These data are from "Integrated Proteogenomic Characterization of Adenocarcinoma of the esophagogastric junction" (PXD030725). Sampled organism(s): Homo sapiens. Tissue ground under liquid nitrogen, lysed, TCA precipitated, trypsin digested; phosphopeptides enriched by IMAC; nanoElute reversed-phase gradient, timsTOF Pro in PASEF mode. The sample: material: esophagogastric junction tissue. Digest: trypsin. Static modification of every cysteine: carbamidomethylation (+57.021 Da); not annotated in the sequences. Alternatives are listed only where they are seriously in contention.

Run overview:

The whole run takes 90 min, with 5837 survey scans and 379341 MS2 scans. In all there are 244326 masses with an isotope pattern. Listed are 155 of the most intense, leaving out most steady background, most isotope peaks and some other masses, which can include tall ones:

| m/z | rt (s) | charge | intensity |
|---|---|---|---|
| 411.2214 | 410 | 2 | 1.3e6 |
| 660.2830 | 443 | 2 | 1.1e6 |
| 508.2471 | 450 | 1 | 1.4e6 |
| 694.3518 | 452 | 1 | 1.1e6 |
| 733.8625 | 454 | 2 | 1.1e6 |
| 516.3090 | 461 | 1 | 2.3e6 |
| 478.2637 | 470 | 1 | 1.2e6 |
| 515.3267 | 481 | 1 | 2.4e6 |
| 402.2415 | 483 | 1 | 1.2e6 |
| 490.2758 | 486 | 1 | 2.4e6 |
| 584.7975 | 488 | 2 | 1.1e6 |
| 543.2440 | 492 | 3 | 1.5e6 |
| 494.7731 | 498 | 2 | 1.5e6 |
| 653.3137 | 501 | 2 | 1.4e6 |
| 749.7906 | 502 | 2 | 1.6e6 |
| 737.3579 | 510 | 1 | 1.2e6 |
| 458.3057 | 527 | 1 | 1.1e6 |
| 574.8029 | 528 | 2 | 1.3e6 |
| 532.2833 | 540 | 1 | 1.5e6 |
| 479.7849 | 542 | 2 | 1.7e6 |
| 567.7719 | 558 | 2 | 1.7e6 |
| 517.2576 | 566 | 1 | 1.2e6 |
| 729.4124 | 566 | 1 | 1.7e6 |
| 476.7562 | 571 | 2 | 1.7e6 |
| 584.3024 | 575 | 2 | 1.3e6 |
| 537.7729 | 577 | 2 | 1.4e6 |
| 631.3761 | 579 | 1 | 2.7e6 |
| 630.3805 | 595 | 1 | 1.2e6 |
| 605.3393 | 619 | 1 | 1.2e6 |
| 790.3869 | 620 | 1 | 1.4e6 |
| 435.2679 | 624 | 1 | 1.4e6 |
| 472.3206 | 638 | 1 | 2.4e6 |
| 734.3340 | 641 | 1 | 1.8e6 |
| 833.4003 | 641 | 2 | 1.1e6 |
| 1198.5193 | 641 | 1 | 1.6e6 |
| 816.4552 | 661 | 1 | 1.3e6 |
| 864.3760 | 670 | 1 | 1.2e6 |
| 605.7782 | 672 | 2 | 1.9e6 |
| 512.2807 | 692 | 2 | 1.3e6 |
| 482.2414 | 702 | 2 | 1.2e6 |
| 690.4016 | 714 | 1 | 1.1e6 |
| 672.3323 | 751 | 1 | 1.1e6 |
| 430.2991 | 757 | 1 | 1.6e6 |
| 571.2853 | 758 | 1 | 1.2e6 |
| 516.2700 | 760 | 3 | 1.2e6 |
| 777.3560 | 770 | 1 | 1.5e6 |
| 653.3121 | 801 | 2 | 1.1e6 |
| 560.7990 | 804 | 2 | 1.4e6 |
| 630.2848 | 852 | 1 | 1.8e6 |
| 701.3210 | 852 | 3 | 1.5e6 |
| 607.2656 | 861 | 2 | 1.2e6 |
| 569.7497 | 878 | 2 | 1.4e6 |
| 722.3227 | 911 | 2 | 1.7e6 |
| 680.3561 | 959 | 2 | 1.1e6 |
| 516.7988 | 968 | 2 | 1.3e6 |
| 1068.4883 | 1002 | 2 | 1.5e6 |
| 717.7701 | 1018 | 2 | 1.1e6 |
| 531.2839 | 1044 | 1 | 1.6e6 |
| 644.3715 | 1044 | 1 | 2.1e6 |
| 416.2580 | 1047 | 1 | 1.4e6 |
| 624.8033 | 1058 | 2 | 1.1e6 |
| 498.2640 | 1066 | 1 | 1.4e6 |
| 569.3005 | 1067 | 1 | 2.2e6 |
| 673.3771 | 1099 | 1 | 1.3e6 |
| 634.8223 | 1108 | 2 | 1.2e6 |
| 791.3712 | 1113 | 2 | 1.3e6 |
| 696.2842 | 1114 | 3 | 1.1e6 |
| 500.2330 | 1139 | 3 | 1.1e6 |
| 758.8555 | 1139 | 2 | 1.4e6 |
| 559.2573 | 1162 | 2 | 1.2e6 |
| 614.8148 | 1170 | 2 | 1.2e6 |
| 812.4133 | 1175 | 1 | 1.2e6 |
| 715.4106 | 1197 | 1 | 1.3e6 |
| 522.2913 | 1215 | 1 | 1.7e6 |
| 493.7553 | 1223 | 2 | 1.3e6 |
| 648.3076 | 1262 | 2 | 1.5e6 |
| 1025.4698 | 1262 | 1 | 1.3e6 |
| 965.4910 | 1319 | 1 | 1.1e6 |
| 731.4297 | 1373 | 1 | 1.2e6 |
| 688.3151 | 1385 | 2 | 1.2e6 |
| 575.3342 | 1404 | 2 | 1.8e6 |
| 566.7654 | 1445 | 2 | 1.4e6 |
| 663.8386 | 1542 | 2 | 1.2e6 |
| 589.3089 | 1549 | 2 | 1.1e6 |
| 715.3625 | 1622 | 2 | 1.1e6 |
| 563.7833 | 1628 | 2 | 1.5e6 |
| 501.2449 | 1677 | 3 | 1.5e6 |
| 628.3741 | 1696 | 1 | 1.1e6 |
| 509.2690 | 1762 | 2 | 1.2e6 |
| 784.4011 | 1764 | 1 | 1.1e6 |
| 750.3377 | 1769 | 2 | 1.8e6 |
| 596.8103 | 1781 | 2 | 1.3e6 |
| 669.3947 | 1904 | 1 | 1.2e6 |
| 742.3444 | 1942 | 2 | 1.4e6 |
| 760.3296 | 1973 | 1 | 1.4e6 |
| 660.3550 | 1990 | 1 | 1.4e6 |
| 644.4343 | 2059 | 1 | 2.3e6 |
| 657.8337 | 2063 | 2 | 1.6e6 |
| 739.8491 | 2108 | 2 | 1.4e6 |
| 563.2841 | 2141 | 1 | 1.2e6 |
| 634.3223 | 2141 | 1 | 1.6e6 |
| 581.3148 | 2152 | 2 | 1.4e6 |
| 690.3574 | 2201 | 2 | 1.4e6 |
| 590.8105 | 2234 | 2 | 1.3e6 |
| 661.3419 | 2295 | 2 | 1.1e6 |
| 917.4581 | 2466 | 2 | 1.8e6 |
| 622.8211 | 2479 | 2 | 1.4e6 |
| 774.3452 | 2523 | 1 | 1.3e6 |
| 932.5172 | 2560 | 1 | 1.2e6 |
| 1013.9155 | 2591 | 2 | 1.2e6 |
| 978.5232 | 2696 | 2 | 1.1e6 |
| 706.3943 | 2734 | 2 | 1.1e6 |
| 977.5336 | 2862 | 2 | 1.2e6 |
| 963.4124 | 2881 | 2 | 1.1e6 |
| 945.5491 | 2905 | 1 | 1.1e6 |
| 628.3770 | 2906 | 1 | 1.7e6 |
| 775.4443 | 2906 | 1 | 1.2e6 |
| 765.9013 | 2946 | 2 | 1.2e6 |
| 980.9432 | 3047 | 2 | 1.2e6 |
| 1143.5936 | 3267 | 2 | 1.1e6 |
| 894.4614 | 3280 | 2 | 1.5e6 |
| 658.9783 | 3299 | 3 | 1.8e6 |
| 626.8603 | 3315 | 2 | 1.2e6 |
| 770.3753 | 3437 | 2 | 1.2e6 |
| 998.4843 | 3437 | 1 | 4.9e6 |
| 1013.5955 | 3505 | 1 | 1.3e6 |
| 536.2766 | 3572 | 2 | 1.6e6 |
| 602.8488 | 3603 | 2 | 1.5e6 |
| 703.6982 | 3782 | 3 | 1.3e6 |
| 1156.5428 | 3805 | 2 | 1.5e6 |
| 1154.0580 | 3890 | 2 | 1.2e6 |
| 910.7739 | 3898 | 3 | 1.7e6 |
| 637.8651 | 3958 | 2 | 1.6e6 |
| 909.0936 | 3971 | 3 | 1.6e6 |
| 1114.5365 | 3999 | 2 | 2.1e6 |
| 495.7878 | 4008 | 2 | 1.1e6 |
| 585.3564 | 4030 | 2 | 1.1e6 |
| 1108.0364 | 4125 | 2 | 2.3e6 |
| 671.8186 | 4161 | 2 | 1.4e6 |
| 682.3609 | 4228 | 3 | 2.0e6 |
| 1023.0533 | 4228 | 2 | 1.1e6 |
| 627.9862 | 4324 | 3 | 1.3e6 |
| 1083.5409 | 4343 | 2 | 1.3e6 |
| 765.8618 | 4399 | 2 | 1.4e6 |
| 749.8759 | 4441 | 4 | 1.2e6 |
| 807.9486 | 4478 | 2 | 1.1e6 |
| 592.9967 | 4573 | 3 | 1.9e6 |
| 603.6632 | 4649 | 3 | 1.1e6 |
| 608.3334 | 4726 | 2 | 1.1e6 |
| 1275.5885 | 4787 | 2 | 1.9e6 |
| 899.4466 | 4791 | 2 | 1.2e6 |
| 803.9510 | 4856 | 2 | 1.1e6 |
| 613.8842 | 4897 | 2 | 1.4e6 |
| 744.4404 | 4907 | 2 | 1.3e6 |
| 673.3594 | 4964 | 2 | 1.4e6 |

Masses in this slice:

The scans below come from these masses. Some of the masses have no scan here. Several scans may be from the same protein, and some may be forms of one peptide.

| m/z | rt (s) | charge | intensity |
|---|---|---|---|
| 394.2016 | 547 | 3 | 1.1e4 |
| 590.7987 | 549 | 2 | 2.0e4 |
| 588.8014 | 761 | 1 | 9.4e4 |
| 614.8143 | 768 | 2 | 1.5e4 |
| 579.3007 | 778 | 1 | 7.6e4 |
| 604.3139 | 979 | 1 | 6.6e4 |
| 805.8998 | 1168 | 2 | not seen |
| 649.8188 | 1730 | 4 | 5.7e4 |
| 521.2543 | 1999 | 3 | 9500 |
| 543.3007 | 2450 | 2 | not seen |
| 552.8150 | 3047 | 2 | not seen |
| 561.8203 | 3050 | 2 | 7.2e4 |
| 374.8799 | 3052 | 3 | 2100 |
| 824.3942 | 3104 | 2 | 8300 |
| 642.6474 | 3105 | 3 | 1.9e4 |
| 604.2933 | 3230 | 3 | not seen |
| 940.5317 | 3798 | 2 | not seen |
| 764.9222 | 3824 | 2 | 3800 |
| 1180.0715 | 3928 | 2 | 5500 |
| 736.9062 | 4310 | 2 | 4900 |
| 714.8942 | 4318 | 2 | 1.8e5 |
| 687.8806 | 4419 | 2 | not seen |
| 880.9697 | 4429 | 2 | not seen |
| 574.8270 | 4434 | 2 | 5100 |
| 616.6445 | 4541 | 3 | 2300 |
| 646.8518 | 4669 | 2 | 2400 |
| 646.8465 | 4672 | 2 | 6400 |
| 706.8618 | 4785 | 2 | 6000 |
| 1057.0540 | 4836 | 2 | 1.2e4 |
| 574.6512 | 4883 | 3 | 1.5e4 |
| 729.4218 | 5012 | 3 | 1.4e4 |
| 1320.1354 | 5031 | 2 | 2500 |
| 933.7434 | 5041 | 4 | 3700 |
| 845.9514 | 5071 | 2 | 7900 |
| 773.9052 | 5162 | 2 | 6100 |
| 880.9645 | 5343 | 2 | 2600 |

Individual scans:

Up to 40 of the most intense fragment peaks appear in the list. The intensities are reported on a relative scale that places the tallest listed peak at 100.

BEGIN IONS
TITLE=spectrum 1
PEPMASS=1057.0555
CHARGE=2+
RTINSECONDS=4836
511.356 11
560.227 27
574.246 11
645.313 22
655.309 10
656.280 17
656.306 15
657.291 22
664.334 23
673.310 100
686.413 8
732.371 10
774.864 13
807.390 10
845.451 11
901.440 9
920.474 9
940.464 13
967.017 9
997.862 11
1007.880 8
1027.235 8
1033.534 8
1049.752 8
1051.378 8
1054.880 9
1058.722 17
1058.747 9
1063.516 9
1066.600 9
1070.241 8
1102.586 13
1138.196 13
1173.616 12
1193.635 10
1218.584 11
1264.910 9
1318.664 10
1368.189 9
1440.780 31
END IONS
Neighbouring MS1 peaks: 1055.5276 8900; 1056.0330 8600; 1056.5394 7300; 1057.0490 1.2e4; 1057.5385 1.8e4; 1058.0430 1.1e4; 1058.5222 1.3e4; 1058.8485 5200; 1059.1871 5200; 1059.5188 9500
Possible identities:
1. VNSDSGIPGLAASVLVVSHGAY	fairly high, 90%
Protein: Fructose-2,6-bisphosphatase TIGAR (TIGAR, Q9NQ88)
Peak annotations: y7 at 732.371; y8 at 845.451; y11 at 1102.586; y12 at 1173.616; y15 at 1440.780; b6 at 560.227; b7 at 673.310; b10 at 940.464; b7-H2O at 655.309; b7-NH3 at 656.280; a7 at 645.313

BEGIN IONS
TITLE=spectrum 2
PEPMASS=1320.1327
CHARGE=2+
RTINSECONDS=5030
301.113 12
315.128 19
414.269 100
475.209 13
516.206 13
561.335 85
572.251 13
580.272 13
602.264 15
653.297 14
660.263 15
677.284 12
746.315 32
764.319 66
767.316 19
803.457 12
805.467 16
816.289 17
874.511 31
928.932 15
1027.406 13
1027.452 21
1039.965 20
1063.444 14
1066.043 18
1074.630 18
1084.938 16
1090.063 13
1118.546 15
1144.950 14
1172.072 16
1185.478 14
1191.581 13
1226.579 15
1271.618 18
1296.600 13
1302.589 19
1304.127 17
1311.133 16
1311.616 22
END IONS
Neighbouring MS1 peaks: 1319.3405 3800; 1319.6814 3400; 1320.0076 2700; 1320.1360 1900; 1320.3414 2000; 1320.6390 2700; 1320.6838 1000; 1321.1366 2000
Possible identities:
1. EQFSQGSPSNCLETSLAEIFPLGK	fairly high, 90%
Protein: Fructose-2,6-bisphosphatase TIGAR (TIGAR, Q9NQ88)
Peak annotations: y4 at 414.269; y5 at 561.335; y7 at 803.457; y8 at 874.511; y10 at 1074.630; y22²⁺ at 1191.581; b6 at 677.284; b7 at 764.319; b5-H2O at 602.264; b6-NH3 at 660.263; b7-H2O at 746.315; precursor-H2O²⁺ at 1311.133; precursor-NH3²⁺ at 1311.616; internal PSNCL at 572.251

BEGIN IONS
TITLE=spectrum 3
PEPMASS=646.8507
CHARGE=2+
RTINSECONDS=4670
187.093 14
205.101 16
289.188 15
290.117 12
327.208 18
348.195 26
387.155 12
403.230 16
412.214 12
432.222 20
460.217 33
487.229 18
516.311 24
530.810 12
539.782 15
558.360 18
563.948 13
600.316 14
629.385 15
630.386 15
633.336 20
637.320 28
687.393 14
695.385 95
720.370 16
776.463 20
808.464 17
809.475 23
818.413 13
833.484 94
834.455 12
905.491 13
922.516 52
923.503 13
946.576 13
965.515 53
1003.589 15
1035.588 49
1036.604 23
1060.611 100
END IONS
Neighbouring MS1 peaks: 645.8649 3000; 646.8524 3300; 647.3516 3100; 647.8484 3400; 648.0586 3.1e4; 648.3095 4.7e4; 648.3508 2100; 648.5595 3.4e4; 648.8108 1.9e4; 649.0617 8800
Possible identities:
1. TMGGLGFIILDR	high, 99%
Protein: Oligosaccharyltransferase complex subunit OSTC (OSTC, Q9NRP0)
Peak annotations: y3 at 403.230; y4 at 516.311; y6 at 776.463; y7 at 833.484; y8 at 946.576; y9 at 1003.589; y10 at 1060.611; y10²⁺ at 530.810; b3 at 290.117; b5 at 460.217; a2 at 205.101

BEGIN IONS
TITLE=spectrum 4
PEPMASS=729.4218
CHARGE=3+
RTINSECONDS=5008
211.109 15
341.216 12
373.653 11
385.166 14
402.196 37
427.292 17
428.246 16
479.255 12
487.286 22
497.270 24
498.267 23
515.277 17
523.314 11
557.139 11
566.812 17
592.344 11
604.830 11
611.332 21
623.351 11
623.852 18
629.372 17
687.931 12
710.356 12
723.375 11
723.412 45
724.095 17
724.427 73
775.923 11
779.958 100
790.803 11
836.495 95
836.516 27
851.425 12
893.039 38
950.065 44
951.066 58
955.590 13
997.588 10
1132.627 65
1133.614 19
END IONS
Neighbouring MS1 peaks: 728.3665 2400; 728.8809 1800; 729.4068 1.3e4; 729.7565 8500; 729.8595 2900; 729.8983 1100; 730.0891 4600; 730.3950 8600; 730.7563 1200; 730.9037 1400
Possible identities:
1. SSINILLSLLPLPHHFGTVK	fairly high, 90%
Protein: Ral GTPase-activating protein subunit beta (RALGAPB, Q86X10)
Peak annotations: y10 at 1132.627; y10²⁺ at 566.812; y11²⁺ at 623.351; y13²⁺ at 723.412; y14²⁺ at 779.958; y15²⁺ at 836.495; y16²⁺ at 893.039; y17²⁺ at 950.065; b4 at 402.196; b5 at 515.277; y18-H2O²⁺ at 997.588; b4-NH3 at 385.166; b5-H2O at 497.270; b6-NH3 at 611.332; b7-NH3 at 724.427; a5 at 487.286; internal INI at 341.216; internal ILLS at 427.292; internal SINI at 428.246

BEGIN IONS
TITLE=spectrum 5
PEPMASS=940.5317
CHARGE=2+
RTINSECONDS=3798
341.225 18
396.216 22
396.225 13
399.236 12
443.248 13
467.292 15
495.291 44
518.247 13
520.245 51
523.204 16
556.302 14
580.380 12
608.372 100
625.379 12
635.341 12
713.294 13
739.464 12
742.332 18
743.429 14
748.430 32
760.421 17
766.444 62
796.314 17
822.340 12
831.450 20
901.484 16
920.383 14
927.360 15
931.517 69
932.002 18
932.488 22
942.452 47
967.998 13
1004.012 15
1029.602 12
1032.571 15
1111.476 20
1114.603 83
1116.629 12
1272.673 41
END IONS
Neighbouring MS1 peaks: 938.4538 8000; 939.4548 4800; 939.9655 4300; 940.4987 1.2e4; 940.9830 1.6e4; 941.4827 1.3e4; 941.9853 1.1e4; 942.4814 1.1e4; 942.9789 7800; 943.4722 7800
Possible identities:
1. PLGQVLGTPSVAGSENLLK	fairly high, 90%
Protein: Ral GTPase-activating protein subunit beta (RALGAPB, Q86X10)
Peak annotations: y7 at 760.421; y8 at 831.450; y11 at 1114.603; y13 at 1272.673; b4 at 396.225; b5 at 495.291; b6 at 608.372; b8 at 766.444; b8-H2O at 748.430; b11-NH3 at 1032.571; a5 at 467.292; a6 at 580.380; precursor-H2O²⁺ at 931.517; precursor-NH3²⁺ at 932.002

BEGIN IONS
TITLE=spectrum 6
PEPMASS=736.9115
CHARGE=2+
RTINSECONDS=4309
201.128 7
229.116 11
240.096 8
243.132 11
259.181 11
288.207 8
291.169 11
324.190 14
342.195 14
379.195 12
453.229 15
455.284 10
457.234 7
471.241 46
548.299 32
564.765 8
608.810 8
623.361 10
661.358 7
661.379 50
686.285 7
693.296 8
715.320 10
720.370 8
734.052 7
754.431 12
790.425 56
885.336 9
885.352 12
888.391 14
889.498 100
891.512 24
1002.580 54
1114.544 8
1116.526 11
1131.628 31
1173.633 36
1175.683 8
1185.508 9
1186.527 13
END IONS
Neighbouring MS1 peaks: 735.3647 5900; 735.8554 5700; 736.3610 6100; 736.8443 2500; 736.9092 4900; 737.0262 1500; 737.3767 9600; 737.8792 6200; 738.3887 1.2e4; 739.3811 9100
Possible identities:
1. EVLEIVELGISGSK	high, 99%
Protein: Ral GTPase-activating protein subunit beta (RALGAPB, Q86X10)
Peak annotations: y3 at 291.169; y6 at 548.299; y7 at 661.379; y8 at 790.425; y9 at 889.498; y10 at 1002.580; y11 at 1131.628; b2 at 229.116; b3 at 342.195; b4 at 471.241; b3-H2O at 324.190; b4-H2O at 453.229; internal LE at 243.132; internal VLEI at 455.284

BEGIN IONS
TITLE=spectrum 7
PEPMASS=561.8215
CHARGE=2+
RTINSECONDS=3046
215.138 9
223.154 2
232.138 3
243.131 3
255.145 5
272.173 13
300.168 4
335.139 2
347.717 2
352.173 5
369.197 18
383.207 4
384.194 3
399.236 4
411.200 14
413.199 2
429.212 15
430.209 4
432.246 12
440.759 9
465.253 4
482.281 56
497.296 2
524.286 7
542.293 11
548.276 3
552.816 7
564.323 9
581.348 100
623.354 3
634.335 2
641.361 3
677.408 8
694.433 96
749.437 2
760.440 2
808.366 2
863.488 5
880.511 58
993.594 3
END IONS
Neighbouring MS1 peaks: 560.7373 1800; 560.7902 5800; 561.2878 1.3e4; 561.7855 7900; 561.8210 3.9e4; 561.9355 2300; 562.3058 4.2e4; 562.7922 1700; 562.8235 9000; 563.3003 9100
Possible identities:
1. ELWLVIHGR	high, 99%
Protein: Cytochrome b5 type B (CYB5B, O43169)
Peak annotations: y2 at 232.138; y3 at 369.197; y4 at 482.281; y5 at 581.348; y6 at 694.433; y6²⁺ at 347.717; y7 at 880.511; y7²⁺ at 440.759; y8 at 993.594; y8²⁺ at 497.296; b2 at 243.131; b3 at 429.212; b4 at 542.293; b5 at 641.361; y3-NH3 at 352.173; y4-NH3 at 465.253; y5-NH3 at 564.323; y6-NH3 at 677.408; y7-NH3 at 863.488; y7-NH3²⁺ at 432.246; b3-H2O at 411.200; b4-H2O at 524.286; b5-H2O at 623.354; a2 at 215.138; precursor-H2O²⁺ at 552.816; internal LW-CO at 272.173; internal LW at 300.168; internal WLV at 399.236

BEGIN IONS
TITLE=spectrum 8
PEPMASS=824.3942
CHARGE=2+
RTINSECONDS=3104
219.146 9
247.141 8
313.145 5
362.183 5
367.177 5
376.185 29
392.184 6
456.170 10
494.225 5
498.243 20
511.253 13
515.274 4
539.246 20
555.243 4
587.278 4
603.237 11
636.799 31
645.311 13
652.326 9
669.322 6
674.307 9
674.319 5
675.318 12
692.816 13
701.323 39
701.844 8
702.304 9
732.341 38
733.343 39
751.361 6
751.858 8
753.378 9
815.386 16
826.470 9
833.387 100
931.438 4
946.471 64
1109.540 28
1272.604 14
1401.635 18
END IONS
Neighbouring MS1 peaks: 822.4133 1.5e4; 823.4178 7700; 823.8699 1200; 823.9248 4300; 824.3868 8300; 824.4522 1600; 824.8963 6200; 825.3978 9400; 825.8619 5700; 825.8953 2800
Possible identities:
1. FVEYYLTSFHEGR	high, 99%
Protein: Oxysterol-binding protein-related protein 11 (OSBPL11, Q9BXB4)
Peak annotations: y4 at 498.243; y5 at 645.311; y6 at 732.341; y7 at 833.387; y8 at 946.471; y9 at 1109.540; y10 at 1272.604; y10²⁺ at 636.799; y11 at 1401.635; y11²⁺ at 701.323; b2 at 247.141; b3 at 376.185; b4 at 539.246; b5 at 702.304; b6 at 815.386; y11-NH3²⁺ at 692.816; a2 at 219.146; a4 at 511.253; a5 at 674.319; internal VEYY at 555.243

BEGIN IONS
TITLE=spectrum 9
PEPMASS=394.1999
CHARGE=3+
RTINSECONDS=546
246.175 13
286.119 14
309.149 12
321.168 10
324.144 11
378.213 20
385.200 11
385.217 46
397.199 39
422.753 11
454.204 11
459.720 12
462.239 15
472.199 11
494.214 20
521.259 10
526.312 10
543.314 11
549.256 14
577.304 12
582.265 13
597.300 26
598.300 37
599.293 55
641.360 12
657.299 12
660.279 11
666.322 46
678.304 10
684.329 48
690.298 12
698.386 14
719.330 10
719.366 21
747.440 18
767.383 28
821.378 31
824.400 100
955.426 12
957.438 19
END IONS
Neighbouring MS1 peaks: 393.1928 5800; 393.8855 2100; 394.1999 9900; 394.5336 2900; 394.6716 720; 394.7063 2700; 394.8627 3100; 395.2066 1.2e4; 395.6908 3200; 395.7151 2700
Possible identities:
1. KPMGPAHWEK	high, 99%
Protein: Protein FAM98A (FAM98A, Q8NCA5)
Peak annotations: y3 at 462.239; y4 at 599.293; y6 at 767.383; y7 at 824.400; y8 at 955.426; b7 at 719.366; y4-NH3 at 582.265; internal PMG at 286.119

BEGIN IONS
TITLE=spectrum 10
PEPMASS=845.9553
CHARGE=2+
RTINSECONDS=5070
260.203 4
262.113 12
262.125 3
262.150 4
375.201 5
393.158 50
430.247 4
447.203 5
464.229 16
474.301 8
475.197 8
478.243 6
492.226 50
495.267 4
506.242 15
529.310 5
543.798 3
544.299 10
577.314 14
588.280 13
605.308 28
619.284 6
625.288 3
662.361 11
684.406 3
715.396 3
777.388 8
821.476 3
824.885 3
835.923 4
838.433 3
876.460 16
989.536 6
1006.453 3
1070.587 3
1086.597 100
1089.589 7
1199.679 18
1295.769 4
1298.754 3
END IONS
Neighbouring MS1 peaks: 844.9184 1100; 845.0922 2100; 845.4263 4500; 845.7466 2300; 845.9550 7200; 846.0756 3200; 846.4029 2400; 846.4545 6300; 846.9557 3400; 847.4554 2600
Possible identities:
1. FNMVIPLVDGMIVSR	high, 99%
Protein: Ral GTPase-activating protein subunit beta (RALGAPB, Q86X10)
Peak annotations: y2 at 262.150; y4 at 474.301; y6 at 662.361; y7 at 777.388; y8 at 876.460; y9 at 989.536; y9²⁺ at 495.267; y10 at 1086.597; y10²⁺ at 543.798; y11 at 1199.679; y12 at 1298.754; y13²⁺ at 715.396; b2 at 262.113; b3 at 393.158; b4 at 492.226; b5 at 605.308; b4-NH3 at 475.197; b5-NH3 at 588.280; a4 at 464.229; a5 at 577.314

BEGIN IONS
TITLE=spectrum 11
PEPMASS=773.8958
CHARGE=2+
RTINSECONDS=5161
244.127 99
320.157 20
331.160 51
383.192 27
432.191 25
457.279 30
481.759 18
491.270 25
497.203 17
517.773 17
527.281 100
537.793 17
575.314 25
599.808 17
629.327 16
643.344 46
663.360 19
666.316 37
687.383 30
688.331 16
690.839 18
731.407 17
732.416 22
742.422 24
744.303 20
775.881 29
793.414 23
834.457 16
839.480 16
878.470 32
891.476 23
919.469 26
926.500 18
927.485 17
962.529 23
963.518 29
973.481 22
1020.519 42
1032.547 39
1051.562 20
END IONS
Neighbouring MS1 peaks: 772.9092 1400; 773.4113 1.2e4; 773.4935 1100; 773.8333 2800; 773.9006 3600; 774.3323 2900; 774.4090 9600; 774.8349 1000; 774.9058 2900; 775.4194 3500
Possible identities:
1. VMFPVFLGEPVSPQ	fairly high, 90%
Protein: Glutathione S-transferase theta-1 (GSTT1, P30711)
Peak annotations: y2 at 244.127; y3 at 331.160; y5 at 527.281; y9 at 973.481; b7 at 834.457; b8 at 891.476; b9 at 1020.519; internal GEPV at 383.192; internal PVFL at 457.279; internal PVFLGE at 643.344

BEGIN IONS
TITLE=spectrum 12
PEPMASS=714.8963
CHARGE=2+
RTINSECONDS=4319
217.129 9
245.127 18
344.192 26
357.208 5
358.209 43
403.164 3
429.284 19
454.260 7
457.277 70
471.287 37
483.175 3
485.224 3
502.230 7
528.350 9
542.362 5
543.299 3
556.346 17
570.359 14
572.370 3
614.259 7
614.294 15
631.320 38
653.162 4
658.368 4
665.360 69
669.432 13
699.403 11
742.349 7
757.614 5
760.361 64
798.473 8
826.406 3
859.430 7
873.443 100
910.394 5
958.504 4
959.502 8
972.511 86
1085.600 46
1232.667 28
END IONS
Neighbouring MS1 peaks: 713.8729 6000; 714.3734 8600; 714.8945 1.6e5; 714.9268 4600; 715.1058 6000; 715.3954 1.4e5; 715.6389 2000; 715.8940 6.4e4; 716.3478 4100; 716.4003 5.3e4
Possible identities:
1. VPFLVLECPNLK	high, 99%
Protein: Oligosaccharyltransferase complex subunit OSTC (OSTC, Q9NRP0)
Peak annotations: y4 at 471.287; y5 at 631.320; y6 at 760.361; y7 at 873.443; y8 at 972.511; y9 at 1085.600; y9²⁺ at 543.299; y10 at 1232.667; y11²⁺ at 665.360; b3 at 344.192; b4 at 457.277; b5 at 556.346; b6 at 669.432; b7 at 798.473; b8 at 958.504; y3-NH3 at 357.208; y4-NH3 at 454.260; y5-NH3 at 614.294; y6-H2O at 742.349; a4 at 429.284; a5 at 528.350; internal PF at 245.127; internal PFL at 358.209; internal LEC at 403.164; internal VLEC at 502.230; internal PFLVL at 570.359; internal PFLVLE at 699.403

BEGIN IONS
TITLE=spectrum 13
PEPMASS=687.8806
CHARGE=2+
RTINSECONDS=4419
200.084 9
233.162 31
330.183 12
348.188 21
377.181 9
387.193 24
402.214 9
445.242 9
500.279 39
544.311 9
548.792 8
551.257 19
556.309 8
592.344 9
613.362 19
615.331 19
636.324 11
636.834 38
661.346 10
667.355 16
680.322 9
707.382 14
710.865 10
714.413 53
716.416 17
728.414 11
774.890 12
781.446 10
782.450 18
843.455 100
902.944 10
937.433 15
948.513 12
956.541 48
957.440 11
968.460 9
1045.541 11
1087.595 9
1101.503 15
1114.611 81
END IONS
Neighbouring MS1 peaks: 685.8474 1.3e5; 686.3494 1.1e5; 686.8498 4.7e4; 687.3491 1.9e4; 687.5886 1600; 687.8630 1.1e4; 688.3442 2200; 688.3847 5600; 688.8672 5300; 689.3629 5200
Possible identities:
1. FISALETILPDR	high, 99%
Protein: Ral GTPase-activating protein subunit beta (RALGAPB, Q86X10)
Peak annotations: y3 at 387.193; y4 at 500.279; y5 at 613.362; y6 at 714.413; y7 at 843.455; y8 at 956.541; y10 at 1114.611; b3 at 348.188; b6 at 661.346; y10-H2O²⁺ at 548.792; b3-H2O at 330.183; a2 at 233.162

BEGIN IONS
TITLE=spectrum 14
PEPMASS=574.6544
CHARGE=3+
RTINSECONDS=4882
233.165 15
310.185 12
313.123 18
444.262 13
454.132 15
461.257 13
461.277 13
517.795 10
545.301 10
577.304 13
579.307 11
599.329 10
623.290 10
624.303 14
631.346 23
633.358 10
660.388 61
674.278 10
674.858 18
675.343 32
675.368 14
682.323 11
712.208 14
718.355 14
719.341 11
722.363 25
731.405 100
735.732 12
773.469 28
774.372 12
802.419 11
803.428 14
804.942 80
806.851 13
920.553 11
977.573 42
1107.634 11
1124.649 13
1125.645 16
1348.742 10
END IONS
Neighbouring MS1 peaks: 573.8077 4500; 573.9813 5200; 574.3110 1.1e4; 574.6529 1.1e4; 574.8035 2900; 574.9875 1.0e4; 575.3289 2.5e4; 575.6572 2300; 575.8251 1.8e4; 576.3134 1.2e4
Possible identities:
1. LFLSHFGFLSLEALK	high, 99%
Protein: Ral GTPase-activating protein subunit beta (RALGAPB, Q86X10)
Peak annotations: y6 at 660.388; y7 at 773.469; y8 at 920.553; y9 at 977.573; y10 at 1124.649; y11²⁺ at 631.346; y12 at 1348.742; y12²⁺ at 674.858; y13²⁺ at 731.405; y14²⁺ at 804.942; b4 at 461.277; b7 at 802.419; a2 at 233.165; y10+i at 1125.645

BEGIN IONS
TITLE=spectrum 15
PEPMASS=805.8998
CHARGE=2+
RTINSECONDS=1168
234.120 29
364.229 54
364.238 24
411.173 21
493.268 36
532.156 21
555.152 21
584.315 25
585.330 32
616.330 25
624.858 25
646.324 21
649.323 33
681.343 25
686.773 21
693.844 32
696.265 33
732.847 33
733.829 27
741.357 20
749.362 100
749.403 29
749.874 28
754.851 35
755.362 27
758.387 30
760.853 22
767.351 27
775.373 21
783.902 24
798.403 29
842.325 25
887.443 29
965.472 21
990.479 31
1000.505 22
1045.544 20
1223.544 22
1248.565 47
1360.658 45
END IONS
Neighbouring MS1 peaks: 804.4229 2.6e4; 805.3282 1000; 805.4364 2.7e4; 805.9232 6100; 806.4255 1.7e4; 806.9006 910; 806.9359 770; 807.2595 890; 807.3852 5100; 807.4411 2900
Possible identities:
1. IHLEQQSEEELQK	high, 99%
Protein: Ral GTPase-activating protein subunit beta (RALGAPB, Q86X10)
Peak annotations: y6 at 775.373; y8 at 990.479; y11 at 1360.658; y12²⁺ at 749.362; b3 at 364.238; b4 at 493.268; b6 at 749.403; b8 at 965.472; b10 at 1223.544; b12²⁺ at 732.847

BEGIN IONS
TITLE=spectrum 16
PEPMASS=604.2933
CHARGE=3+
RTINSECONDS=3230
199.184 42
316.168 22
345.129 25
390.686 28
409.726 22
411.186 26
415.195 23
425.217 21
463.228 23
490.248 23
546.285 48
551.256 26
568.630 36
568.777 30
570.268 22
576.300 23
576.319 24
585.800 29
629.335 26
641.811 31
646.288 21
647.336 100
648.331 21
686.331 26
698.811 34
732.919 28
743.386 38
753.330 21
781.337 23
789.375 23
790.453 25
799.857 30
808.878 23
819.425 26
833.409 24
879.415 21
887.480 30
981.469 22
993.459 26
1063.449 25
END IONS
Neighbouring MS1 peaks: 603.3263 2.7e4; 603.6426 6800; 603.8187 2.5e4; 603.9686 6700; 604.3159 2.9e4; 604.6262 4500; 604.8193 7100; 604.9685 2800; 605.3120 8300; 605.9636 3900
Possible identities:
1. VPHELIECWTLEER	fairly high, 90%
Protein: BTB/POZ domain-containing protein KCTD18 (KCTD18, Q6PI47)
Peak annotations: y4 at 546.285; y5 at 647.336; y6 at 833.409; y7 at 993.459; b4 at 463.228; b5 at 576.319; b7²⁺ at 409.726; y3-H2O at 415.195; y5-H2O at 629.335

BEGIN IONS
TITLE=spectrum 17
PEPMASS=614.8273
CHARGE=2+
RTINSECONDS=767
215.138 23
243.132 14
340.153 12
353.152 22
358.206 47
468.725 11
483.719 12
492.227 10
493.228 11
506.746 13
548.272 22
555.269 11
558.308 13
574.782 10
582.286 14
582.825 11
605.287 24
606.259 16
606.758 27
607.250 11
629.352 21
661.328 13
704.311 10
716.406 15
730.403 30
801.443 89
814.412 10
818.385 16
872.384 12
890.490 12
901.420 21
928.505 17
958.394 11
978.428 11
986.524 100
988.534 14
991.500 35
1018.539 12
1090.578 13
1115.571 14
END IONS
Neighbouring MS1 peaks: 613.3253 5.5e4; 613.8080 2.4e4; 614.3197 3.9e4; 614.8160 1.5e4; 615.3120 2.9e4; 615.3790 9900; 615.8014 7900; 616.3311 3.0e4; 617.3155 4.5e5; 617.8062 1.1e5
Possible identities:
1. LEGQATAVTPNK	high, 99%
Protein: Oxysterol-binding protein-related protein 11 (OSBPL11, Q9BXB4)
Peak annotations: y3 at 358.206; y6 at 629.352; y7 at 730.403; y8 at 801.443; y10 at 986.524; y11 at 1115.571; b2 at 243.132; b6-H2O at 582.286; a2 at 215.138

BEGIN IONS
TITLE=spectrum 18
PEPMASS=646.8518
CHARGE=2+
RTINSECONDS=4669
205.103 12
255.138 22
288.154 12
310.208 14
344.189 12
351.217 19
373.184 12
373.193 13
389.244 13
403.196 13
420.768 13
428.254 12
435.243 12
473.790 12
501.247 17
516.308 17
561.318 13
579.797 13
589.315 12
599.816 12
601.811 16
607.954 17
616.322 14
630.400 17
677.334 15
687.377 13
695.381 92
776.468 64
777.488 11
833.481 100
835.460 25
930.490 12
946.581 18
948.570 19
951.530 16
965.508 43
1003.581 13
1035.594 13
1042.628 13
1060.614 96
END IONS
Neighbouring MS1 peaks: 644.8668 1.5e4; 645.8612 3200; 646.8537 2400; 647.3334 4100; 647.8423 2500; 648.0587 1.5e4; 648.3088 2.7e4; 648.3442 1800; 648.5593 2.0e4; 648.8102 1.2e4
The same precursor as scan 3 and at about the same time. Shared peaks include scan 3's y4, y6, y7, y8 and y10.
Possible identities:
1. TMGGLGFIILDR	high, 99%
Protein: Oligosaccharyltransferase complex subunit OSTC (OSTC, Q9NRP0)
Peak annotations: y4 at 516.308; y6 at 776.468; y7 at 833.481; y8 at 946.581; y8²⁺ at 473.790; y10 at 1060.614; b10 at 1003.581; a2 at 205.103

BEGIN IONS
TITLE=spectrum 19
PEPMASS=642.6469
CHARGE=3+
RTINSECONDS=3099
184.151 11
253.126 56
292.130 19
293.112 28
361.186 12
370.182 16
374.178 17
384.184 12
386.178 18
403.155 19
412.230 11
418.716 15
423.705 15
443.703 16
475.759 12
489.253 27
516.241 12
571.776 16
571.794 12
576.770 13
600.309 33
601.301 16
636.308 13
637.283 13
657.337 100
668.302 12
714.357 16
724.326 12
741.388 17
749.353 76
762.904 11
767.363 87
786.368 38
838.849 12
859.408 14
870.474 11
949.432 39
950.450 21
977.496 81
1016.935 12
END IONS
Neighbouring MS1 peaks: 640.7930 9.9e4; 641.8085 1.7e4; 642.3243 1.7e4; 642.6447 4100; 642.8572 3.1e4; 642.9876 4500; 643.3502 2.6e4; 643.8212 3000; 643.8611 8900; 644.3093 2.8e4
Possible identities: unidentified

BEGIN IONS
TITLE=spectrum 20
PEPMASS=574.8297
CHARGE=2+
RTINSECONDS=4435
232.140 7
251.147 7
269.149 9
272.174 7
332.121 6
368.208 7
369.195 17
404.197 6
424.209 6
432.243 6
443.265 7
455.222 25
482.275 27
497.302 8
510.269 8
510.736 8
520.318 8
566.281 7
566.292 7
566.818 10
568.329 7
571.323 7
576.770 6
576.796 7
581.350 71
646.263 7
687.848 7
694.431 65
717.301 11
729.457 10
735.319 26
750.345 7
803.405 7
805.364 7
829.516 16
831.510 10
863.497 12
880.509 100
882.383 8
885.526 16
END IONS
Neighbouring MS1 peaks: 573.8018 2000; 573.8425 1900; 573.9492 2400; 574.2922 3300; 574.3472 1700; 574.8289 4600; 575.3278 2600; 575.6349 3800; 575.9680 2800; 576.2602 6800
Against scan 7, this peptide measures about 26.02 Da heavier. Shared peaks include scan 7's y2, y3, y4, y5, y6, y7 and y8²⁺. Shifted by that mass: that scan's b2 to 269.149, b3 to 455.222.
Possible identities:
1. [Delta:H(2)C(2)]-ELWLVIHGR	fairly high, 90%
Protein: Cytochrome b5 type B (CYB5B, O43169)
Peak annotations: y2 at 232.140; y3 at 369.195; y4 at 482.275; y5 at 581.350; y6 at 694.431; y7 at 880.509; y8²⁺ at 497.302; b2 at 269.149; b3 at 455.222; y7-NH3 at 863.497; y7-NH3²⁺ at 432.243; internal IH at 251.147

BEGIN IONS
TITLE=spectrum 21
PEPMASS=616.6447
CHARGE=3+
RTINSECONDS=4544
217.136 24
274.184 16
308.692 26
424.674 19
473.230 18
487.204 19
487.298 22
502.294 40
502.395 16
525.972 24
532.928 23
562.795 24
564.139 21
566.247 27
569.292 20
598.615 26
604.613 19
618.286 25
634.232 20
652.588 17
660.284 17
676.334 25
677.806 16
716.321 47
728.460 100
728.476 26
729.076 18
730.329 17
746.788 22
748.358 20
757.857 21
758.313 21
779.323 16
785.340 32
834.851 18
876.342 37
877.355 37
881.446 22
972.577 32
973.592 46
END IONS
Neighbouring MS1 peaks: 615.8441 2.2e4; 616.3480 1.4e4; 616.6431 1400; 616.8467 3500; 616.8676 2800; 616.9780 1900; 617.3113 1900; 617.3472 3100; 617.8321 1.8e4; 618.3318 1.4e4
Possible identities:
1. DKPYPDCPFLLLDVR	fairly high, 90%
Protein: Centrosomal protein of 41 kDa (CEP41, Q9BYV8)
Peak annotations: y2 at 274.184; y4 at 502.294; y6 at 728.460; y8 at 972.577; b6 at 716.321; b7 at 876.342; b8²⁺ at 487.204

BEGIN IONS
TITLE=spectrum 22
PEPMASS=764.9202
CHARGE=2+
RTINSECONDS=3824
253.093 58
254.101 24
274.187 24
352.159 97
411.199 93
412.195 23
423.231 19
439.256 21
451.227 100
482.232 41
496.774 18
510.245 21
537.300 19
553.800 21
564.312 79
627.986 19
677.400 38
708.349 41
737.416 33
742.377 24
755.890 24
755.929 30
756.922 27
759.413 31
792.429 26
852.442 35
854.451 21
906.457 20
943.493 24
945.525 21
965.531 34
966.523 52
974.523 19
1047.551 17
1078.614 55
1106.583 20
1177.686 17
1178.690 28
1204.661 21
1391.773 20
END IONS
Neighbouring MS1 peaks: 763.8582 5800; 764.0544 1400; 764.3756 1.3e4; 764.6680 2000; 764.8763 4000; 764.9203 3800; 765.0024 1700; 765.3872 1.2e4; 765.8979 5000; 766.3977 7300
Possible identities:
1. HDVVILDSLNYIK	high, 99%
Protein: Protein KTI12 homolog (KTI12, Q96EK9)
Peak annotations: y4 at 537.300; y6 at 737.416; y7 at 852.442; y8 at 965.531; y9 at 1078.614; y10 at 1177.686; y12 at 1391.773; b2 at 253.093; b3 at 352.159; b4 at 451.227; b5 at 564.312; b6 at 677.400; b7 at 792.429; b9²⁺ at 496.774; b10 at 1106.583; b10²⁺ at 553.800; b9-H2O at 974.523; a4 at 423.231; precursor-H2O²⁺ at 755.929

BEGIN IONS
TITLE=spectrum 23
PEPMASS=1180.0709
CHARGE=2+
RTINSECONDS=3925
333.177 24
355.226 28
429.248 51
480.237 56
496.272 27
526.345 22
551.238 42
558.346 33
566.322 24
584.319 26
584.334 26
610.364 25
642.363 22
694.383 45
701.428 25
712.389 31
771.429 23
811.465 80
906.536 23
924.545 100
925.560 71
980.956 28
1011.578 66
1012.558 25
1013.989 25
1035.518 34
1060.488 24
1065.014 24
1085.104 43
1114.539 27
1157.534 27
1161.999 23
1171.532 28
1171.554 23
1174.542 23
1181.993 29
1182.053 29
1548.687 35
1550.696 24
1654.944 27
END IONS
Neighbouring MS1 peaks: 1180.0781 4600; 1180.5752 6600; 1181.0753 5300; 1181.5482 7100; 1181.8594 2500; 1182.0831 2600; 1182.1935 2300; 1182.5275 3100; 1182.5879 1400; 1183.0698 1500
Possible identities:
1. GTLQLAGAVISPSDEDSHTFTVN	fairly high, 90%
Protein: Oxysterol-binding protein-related protein 11 (OSBPL11, Q9BXB4)
Peak annotations: y3 at 333.177; y4 at 480.237; y14 at 1548.687; b6 at 584.334; b8 at 712.389; b9 at 811.465; b10 at 924.545; b11 at 1011.578; b20²⁺ at 1013.989; b5-NH3 at 496.272; b6-H2O at 566.322; b8-H2O at 694.383; b10-H2O at 906.536; precursor-NH3²⁺ at 1171.554

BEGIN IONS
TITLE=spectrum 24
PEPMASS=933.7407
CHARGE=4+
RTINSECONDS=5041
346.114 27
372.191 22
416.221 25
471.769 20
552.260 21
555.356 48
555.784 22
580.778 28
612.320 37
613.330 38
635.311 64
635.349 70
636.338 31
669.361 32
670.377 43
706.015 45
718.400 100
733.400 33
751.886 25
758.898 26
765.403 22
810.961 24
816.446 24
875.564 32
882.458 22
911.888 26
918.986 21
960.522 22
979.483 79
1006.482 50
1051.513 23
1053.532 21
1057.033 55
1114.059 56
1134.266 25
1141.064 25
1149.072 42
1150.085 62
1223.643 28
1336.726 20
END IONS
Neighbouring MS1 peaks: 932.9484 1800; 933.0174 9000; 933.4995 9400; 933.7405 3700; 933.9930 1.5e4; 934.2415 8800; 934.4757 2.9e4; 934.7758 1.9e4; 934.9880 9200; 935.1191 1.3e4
Possible identities:
1. AFLTGPHISLADLVAITELMHPVGAGCQVFEGRPK	low, 60%
2. anything else	low, 40%
Protein: Glutathione S-transferase theta-1 (GSTT1, P30711), if the peptide is right
Peak annotations: y6 at 733.400; y8 at 960.522; y18²⁺ at 1006.482; y19²⁺ at 1057.033; y21²⁺ at 1149.072; y32³⁺ at 1134.266; b12 at 1223.643; b12²⁺ at 612.320; b13 at 1336.726; b14²⁺ at 718.400; y8-H2O²⁺ at 471.769; y9-NH3²⁺ at 552.260; y10-NH3²⁺ at 580.778

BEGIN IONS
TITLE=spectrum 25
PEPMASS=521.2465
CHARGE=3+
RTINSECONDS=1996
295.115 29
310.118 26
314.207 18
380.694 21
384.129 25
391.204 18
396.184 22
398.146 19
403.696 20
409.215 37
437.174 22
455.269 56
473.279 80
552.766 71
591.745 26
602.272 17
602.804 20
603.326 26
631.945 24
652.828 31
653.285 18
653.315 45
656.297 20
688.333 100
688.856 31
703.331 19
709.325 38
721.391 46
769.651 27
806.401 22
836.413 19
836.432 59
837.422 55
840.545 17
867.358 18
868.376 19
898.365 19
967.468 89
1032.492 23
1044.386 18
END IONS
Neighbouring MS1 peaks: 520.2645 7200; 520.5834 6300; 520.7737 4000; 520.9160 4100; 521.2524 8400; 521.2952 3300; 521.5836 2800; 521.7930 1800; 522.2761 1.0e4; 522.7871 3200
Possible identities:
1. GEATVHMDTFQVAR	high, 99%
Protein: PTB-containing, cubilin and LRP1-interacting protein (PID1, Q7Z2X4)
Peak annotations: y4 at 473.279; y6 at 721.391; y7 at 836.432; y8 at 967.468; y9²⁺ at 552.766; y11²⁺ at 652.828; y12²⁺ at 688.333; y4-H2O at 455.269; y5-NH3 at 603.326

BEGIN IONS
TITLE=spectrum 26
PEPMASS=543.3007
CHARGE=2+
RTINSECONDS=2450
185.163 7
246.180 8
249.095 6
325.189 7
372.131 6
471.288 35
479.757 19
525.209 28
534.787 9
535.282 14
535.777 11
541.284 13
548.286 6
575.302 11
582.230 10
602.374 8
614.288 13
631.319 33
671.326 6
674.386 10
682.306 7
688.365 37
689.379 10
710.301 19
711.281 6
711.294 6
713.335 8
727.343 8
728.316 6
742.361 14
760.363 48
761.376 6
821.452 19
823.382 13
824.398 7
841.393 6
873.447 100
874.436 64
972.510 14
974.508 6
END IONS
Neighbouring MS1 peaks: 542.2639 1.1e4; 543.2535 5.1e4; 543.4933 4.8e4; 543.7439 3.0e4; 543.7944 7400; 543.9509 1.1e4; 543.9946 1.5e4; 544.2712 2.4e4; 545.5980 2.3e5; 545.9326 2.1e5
Against scan 12, the neutral mass is about 343.19 Da lighter. Shared peaks include that scan's y4, y5, y6, y7 and y8.
Possible identities:
1. LVLECPNLK	high, 99%
Protein: Oligosaccharyltransferase complex subunit OSTC (OSTC, Q9NRP0)
Peak annotations: y4 at 471.288; y5 at 631.319; y6 at 760.363; y7 at 873.447; y8 at 972.510; y5-NH3 at 614.288; a2 at 185.163; precursor-NH3²⁺ at 534.787; internal CPN at 372.131

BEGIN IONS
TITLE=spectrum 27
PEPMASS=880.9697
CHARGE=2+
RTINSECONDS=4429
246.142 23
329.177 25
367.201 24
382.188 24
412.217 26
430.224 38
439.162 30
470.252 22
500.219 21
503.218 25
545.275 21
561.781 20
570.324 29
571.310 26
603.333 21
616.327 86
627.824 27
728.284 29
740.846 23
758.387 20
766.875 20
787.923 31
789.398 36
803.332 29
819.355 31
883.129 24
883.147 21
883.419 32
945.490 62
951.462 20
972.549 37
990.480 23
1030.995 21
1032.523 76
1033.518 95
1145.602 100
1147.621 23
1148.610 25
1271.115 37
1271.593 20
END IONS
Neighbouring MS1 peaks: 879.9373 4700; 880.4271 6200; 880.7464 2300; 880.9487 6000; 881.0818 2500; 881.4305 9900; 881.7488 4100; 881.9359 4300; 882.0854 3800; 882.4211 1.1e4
Possible identities:
1. STLQSVISGVGELDLDK	fairly high, 90%
Protein: Centrosomal protein of 41 kDa (CEP41, Q9BYV8)
Peak annotations: y5 at 603.333; y7 at 789.398; y9 at 945.490; y10 at 1032.523; y11 at 1145.602; b4 at 430.224; b6 at 616.327; b10 at 972.549; b4-H2O at 412.217; y10+i at 1033.518

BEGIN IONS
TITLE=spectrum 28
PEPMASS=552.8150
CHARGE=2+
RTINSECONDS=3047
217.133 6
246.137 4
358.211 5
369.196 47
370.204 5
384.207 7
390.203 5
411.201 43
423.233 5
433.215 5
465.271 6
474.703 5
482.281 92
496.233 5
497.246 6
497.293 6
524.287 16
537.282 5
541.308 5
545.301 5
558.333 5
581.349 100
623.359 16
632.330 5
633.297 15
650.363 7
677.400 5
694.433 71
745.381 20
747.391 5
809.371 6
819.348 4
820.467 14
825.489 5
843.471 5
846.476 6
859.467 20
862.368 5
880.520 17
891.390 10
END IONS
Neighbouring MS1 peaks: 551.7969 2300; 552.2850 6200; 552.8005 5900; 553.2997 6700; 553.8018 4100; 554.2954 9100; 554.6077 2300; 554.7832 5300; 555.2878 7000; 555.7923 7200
Relative to scan 7, this peptide measures about 18.01 Da lighter. The peaks in common include scan 7's y3, y4, y5, y6 and y7. Moved by the same mass: scan 7's b3 to 411.201, b4 to 524.287, b5 to 623.359.
Possible identities:
1. [Glu->pyro-Glu]-ELWLVIHGR	medium, 75%
2. anything else	very low, 25%
Protein: Cytochrome b5 type B (CYB5B, O43169), if the peptide is right
Peak annotations: y3 at 369.196; y4 at 482.281; y5 at 581.349; y6 at 694.433; y7 at 880.520; b3 at 411.201; b4 at 524.287; b5 at 623.359; y6-NH3 at 677.400

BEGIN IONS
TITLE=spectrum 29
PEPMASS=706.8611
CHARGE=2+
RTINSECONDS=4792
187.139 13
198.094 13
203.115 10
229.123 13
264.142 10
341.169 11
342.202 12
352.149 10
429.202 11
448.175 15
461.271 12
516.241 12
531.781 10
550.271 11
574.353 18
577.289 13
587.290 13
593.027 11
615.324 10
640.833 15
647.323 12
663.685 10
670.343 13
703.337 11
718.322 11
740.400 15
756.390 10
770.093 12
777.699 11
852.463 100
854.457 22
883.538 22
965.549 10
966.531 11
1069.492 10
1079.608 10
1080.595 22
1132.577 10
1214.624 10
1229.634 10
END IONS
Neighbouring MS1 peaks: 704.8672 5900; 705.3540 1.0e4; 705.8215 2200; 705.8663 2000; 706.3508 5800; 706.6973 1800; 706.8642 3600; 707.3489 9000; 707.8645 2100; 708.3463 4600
Possible identities:
1. GFENLFMLSGGLK	fairly high, 90%
Protein: Centrosomal protein of 41 kDa (CEP41, Q9BYV8)
Peak annotations: y5 at 461.271; y6 at 574.353; y8 at 852.463; y9 at 965.549; y10 at 1079.608; b4 at 448.175; y10-NH3²⁺ at 531.781

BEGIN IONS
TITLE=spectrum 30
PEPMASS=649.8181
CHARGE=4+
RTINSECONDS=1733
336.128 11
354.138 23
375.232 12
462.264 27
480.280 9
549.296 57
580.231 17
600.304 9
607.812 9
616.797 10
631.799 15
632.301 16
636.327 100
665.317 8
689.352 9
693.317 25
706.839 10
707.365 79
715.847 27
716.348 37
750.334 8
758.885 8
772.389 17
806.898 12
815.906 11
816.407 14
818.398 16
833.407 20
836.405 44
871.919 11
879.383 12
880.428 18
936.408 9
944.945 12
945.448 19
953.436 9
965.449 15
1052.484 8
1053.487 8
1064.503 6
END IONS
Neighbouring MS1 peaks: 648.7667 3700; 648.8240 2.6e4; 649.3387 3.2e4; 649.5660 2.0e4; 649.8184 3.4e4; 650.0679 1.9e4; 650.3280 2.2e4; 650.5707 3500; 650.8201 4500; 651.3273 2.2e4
Possible identities: unassigned
A peptide near this m/z would explain some peaks: TDHPEIGEGKPTPALSEEASSSSIR, charge 4, m/z 649.57; its peaks: b3 at 354.138; y4 at 462.264; y5 at 549.296; y6 at 636.327; b6 at 693.317; y7 at 707.365; y8 at 836.405; b8 at 879.383; b9 at 936.408; y9 at 965.449; y10 at 1052.484; b10 at 1064.503

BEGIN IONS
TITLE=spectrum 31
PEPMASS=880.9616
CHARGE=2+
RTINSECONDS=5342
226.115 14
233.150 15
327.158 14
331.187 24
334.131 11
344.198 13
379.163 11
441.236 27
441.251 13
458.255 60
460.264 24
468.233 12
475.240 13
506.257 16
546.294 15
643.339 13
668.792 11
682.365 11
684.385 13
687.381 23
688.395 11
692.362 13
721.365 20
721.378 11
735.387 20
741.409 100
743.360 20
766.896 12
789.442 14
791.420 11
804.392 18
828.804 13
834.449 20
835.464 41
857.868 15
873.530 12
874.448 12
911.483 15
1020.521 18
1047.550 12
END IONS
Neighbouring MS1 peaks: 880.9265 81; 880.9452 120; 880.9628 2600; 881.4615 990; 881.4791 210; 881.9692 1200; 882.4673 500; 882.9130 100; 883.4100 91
Against scan 11, this peptide measures about 214.13 Da heavier. Recurring here: scan 11's b7 and b9. Moved by the same mass: scan 11's y2 to 458.255 (y4 here), y5 to 741.409 (y7 here).
Possible identities:
1. VMFPVFLGEPVSPQTL	fairly high, 85%
2. anything else	very low, 15%
Protein: Glutathione S-transferase theta-1 (GSTT1, P30711)
Peak annotations: y2 at 233.150; y4 at 458.255; y7 at 741.409; b4 at 475.240; b6 at 721.378; b7 at 834.449; b9 at 1020.521; y4-NH3 at 441.236; internal FPV at 344.198; internal PVFLGE at 643.339

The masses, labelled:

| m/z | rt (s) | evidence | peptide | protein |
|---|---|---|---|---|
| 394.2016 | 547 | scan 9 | KPMGPAHWEK | FAM98A |
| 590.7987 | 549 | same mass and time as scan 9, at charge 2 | KPMGPAHWEK | FAM98A |
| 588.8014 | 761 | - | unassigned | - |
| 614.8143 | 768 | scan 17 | LEGQATAVTPNK | OSBPL11 |
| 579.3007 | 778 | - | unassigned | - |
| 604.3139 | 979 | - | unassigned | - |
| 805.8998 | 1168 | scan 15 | IHLEQQSEEELQK | RALGAPB |
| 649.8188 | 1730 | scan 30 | unassigned | - |
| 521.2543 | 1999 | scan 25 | GEATVHMDTFQVAR | PID1 |
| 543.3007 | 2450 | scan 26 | LVLECPNLK | OSTC |
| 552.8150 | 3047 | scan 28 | [Glu->pyro-Glu]-ELWLVIHGR (uncertain) | CYB5B, if the peptide is right |
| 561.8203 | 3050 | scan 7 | ELWLVIHGR | CYB5B |
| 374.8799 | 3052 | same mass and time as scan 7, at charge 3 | ELWLVIHGR | CYB5B |
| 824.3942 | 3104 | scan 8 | FVEYYLTSFHEGR | OSBPL11 |
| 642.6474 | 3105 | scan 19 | unassigned | - |
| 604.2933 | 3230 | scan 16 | VPHELIECWTLEER | KCTD18 |
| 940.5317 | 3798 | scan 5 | PLGQVLGTPSVAGSENLLK | RALGAPB |
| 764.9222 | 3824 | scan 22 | HDVVILDSLNYIK | KTI12 |
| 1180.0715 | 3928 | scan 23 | GTLQLAGAVISPSDEDSHTFTVN | OSBPL11 |
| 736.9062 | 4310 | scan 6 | EVLEIVELGISGSK | RALGAPB |
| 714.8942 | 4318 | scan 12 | VPFLVLECPNLK | OSTC |
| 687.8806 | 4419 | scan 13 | FISALETILPDR | RALGAPB |
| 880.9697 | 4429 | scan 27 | STLQSVISGVGELDLDK | CEP41 |
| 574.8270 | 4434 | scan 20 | [Delta:H(2)C(2)]-ELWLVIHGR | CYB5B |
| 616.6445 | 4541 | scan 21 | DKPYPDCPFLLLDVR | CEP41 |
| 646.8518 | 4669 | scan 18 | TMGGLGFIILDR | OSTC |
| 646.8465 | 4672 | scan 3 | TMGGLGFIILDR | OSTC |
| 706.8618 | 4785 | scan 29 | GFENLFMLSGGLK | CEP41 |
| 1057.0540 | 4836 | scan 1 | VNSDSGIPGLAASVLVVSHGAY | TIGAR |
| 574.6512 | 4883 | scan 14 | LFLSHFGFLSLEALK | RALGAPB |
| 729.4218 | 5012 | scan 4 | SSINILLSLLPLPHHFGTVK | RALGAPB |
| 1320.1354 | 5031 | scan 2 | EQFSQGSPSNCLETSLAEIFPLGK | TIGAR |
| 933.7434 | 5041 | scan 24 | AFLTGPHISLADLVAITELMHPVGAGCQVFEGRPK (uncertain) | GSTT1, if the peptide is right |
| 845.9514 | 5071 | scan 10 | FNMVIPLVDGMIVSR | RALGAPB |
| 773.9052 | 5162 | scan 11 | VMFPVFLGEPVSPQ | GSTT1 |
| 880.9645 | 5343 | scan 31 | VMFPVFLGEPVSPQTL | GSTT1 |

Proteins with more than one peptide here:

- Scans 1 and 2: 2 peptides of Fructose-2,6-bisphosphatase TIGAR (TIGAR, Q9NQ88). These scans cover residues 151-174 and 180-201 of its 270 residues.
- Scans 3, 12, 18 and 26: 3 peptides of Oligosaccharyltransferase complex subunit OSTC (OSTC, Q9NRP0). These scans cover residues 7-18 and 95-106 of its 149 residues.
- Scans 4, 5, 6, 10, 13, 14 and 15: 7 peptides of Ral GTPase-activating protein subunit beta (RALGAPB, Q86X10). These scans cover residues 40-58, 585-596, 613-632, 859-872, 1074-1086, 1110-1124 and 1413-1427 of its 1494 residues.
- Scans 8, 17 and 23: 3 peptides of Oxysterol-binding protein-related protein 11 (OSBPL11, Q9BXB4). These scans cover residues 19-30, 104-126 and 428-440 of its 747 residues.
- Scans 11 and 31: 2 peptides of Glutathione S-transferase theta-1 (GSTT1, P30711). These scans cover residues 118-133 of its 240 residues. Scan 24 may belong here too.
- Scans 21, 27 and 29: 3 peptides of Centrosomal protein of 41 kDa (CEP41, Q9BYV8). These scans cover residues 137-153, 165-179 and 243-255 of its 373 residues.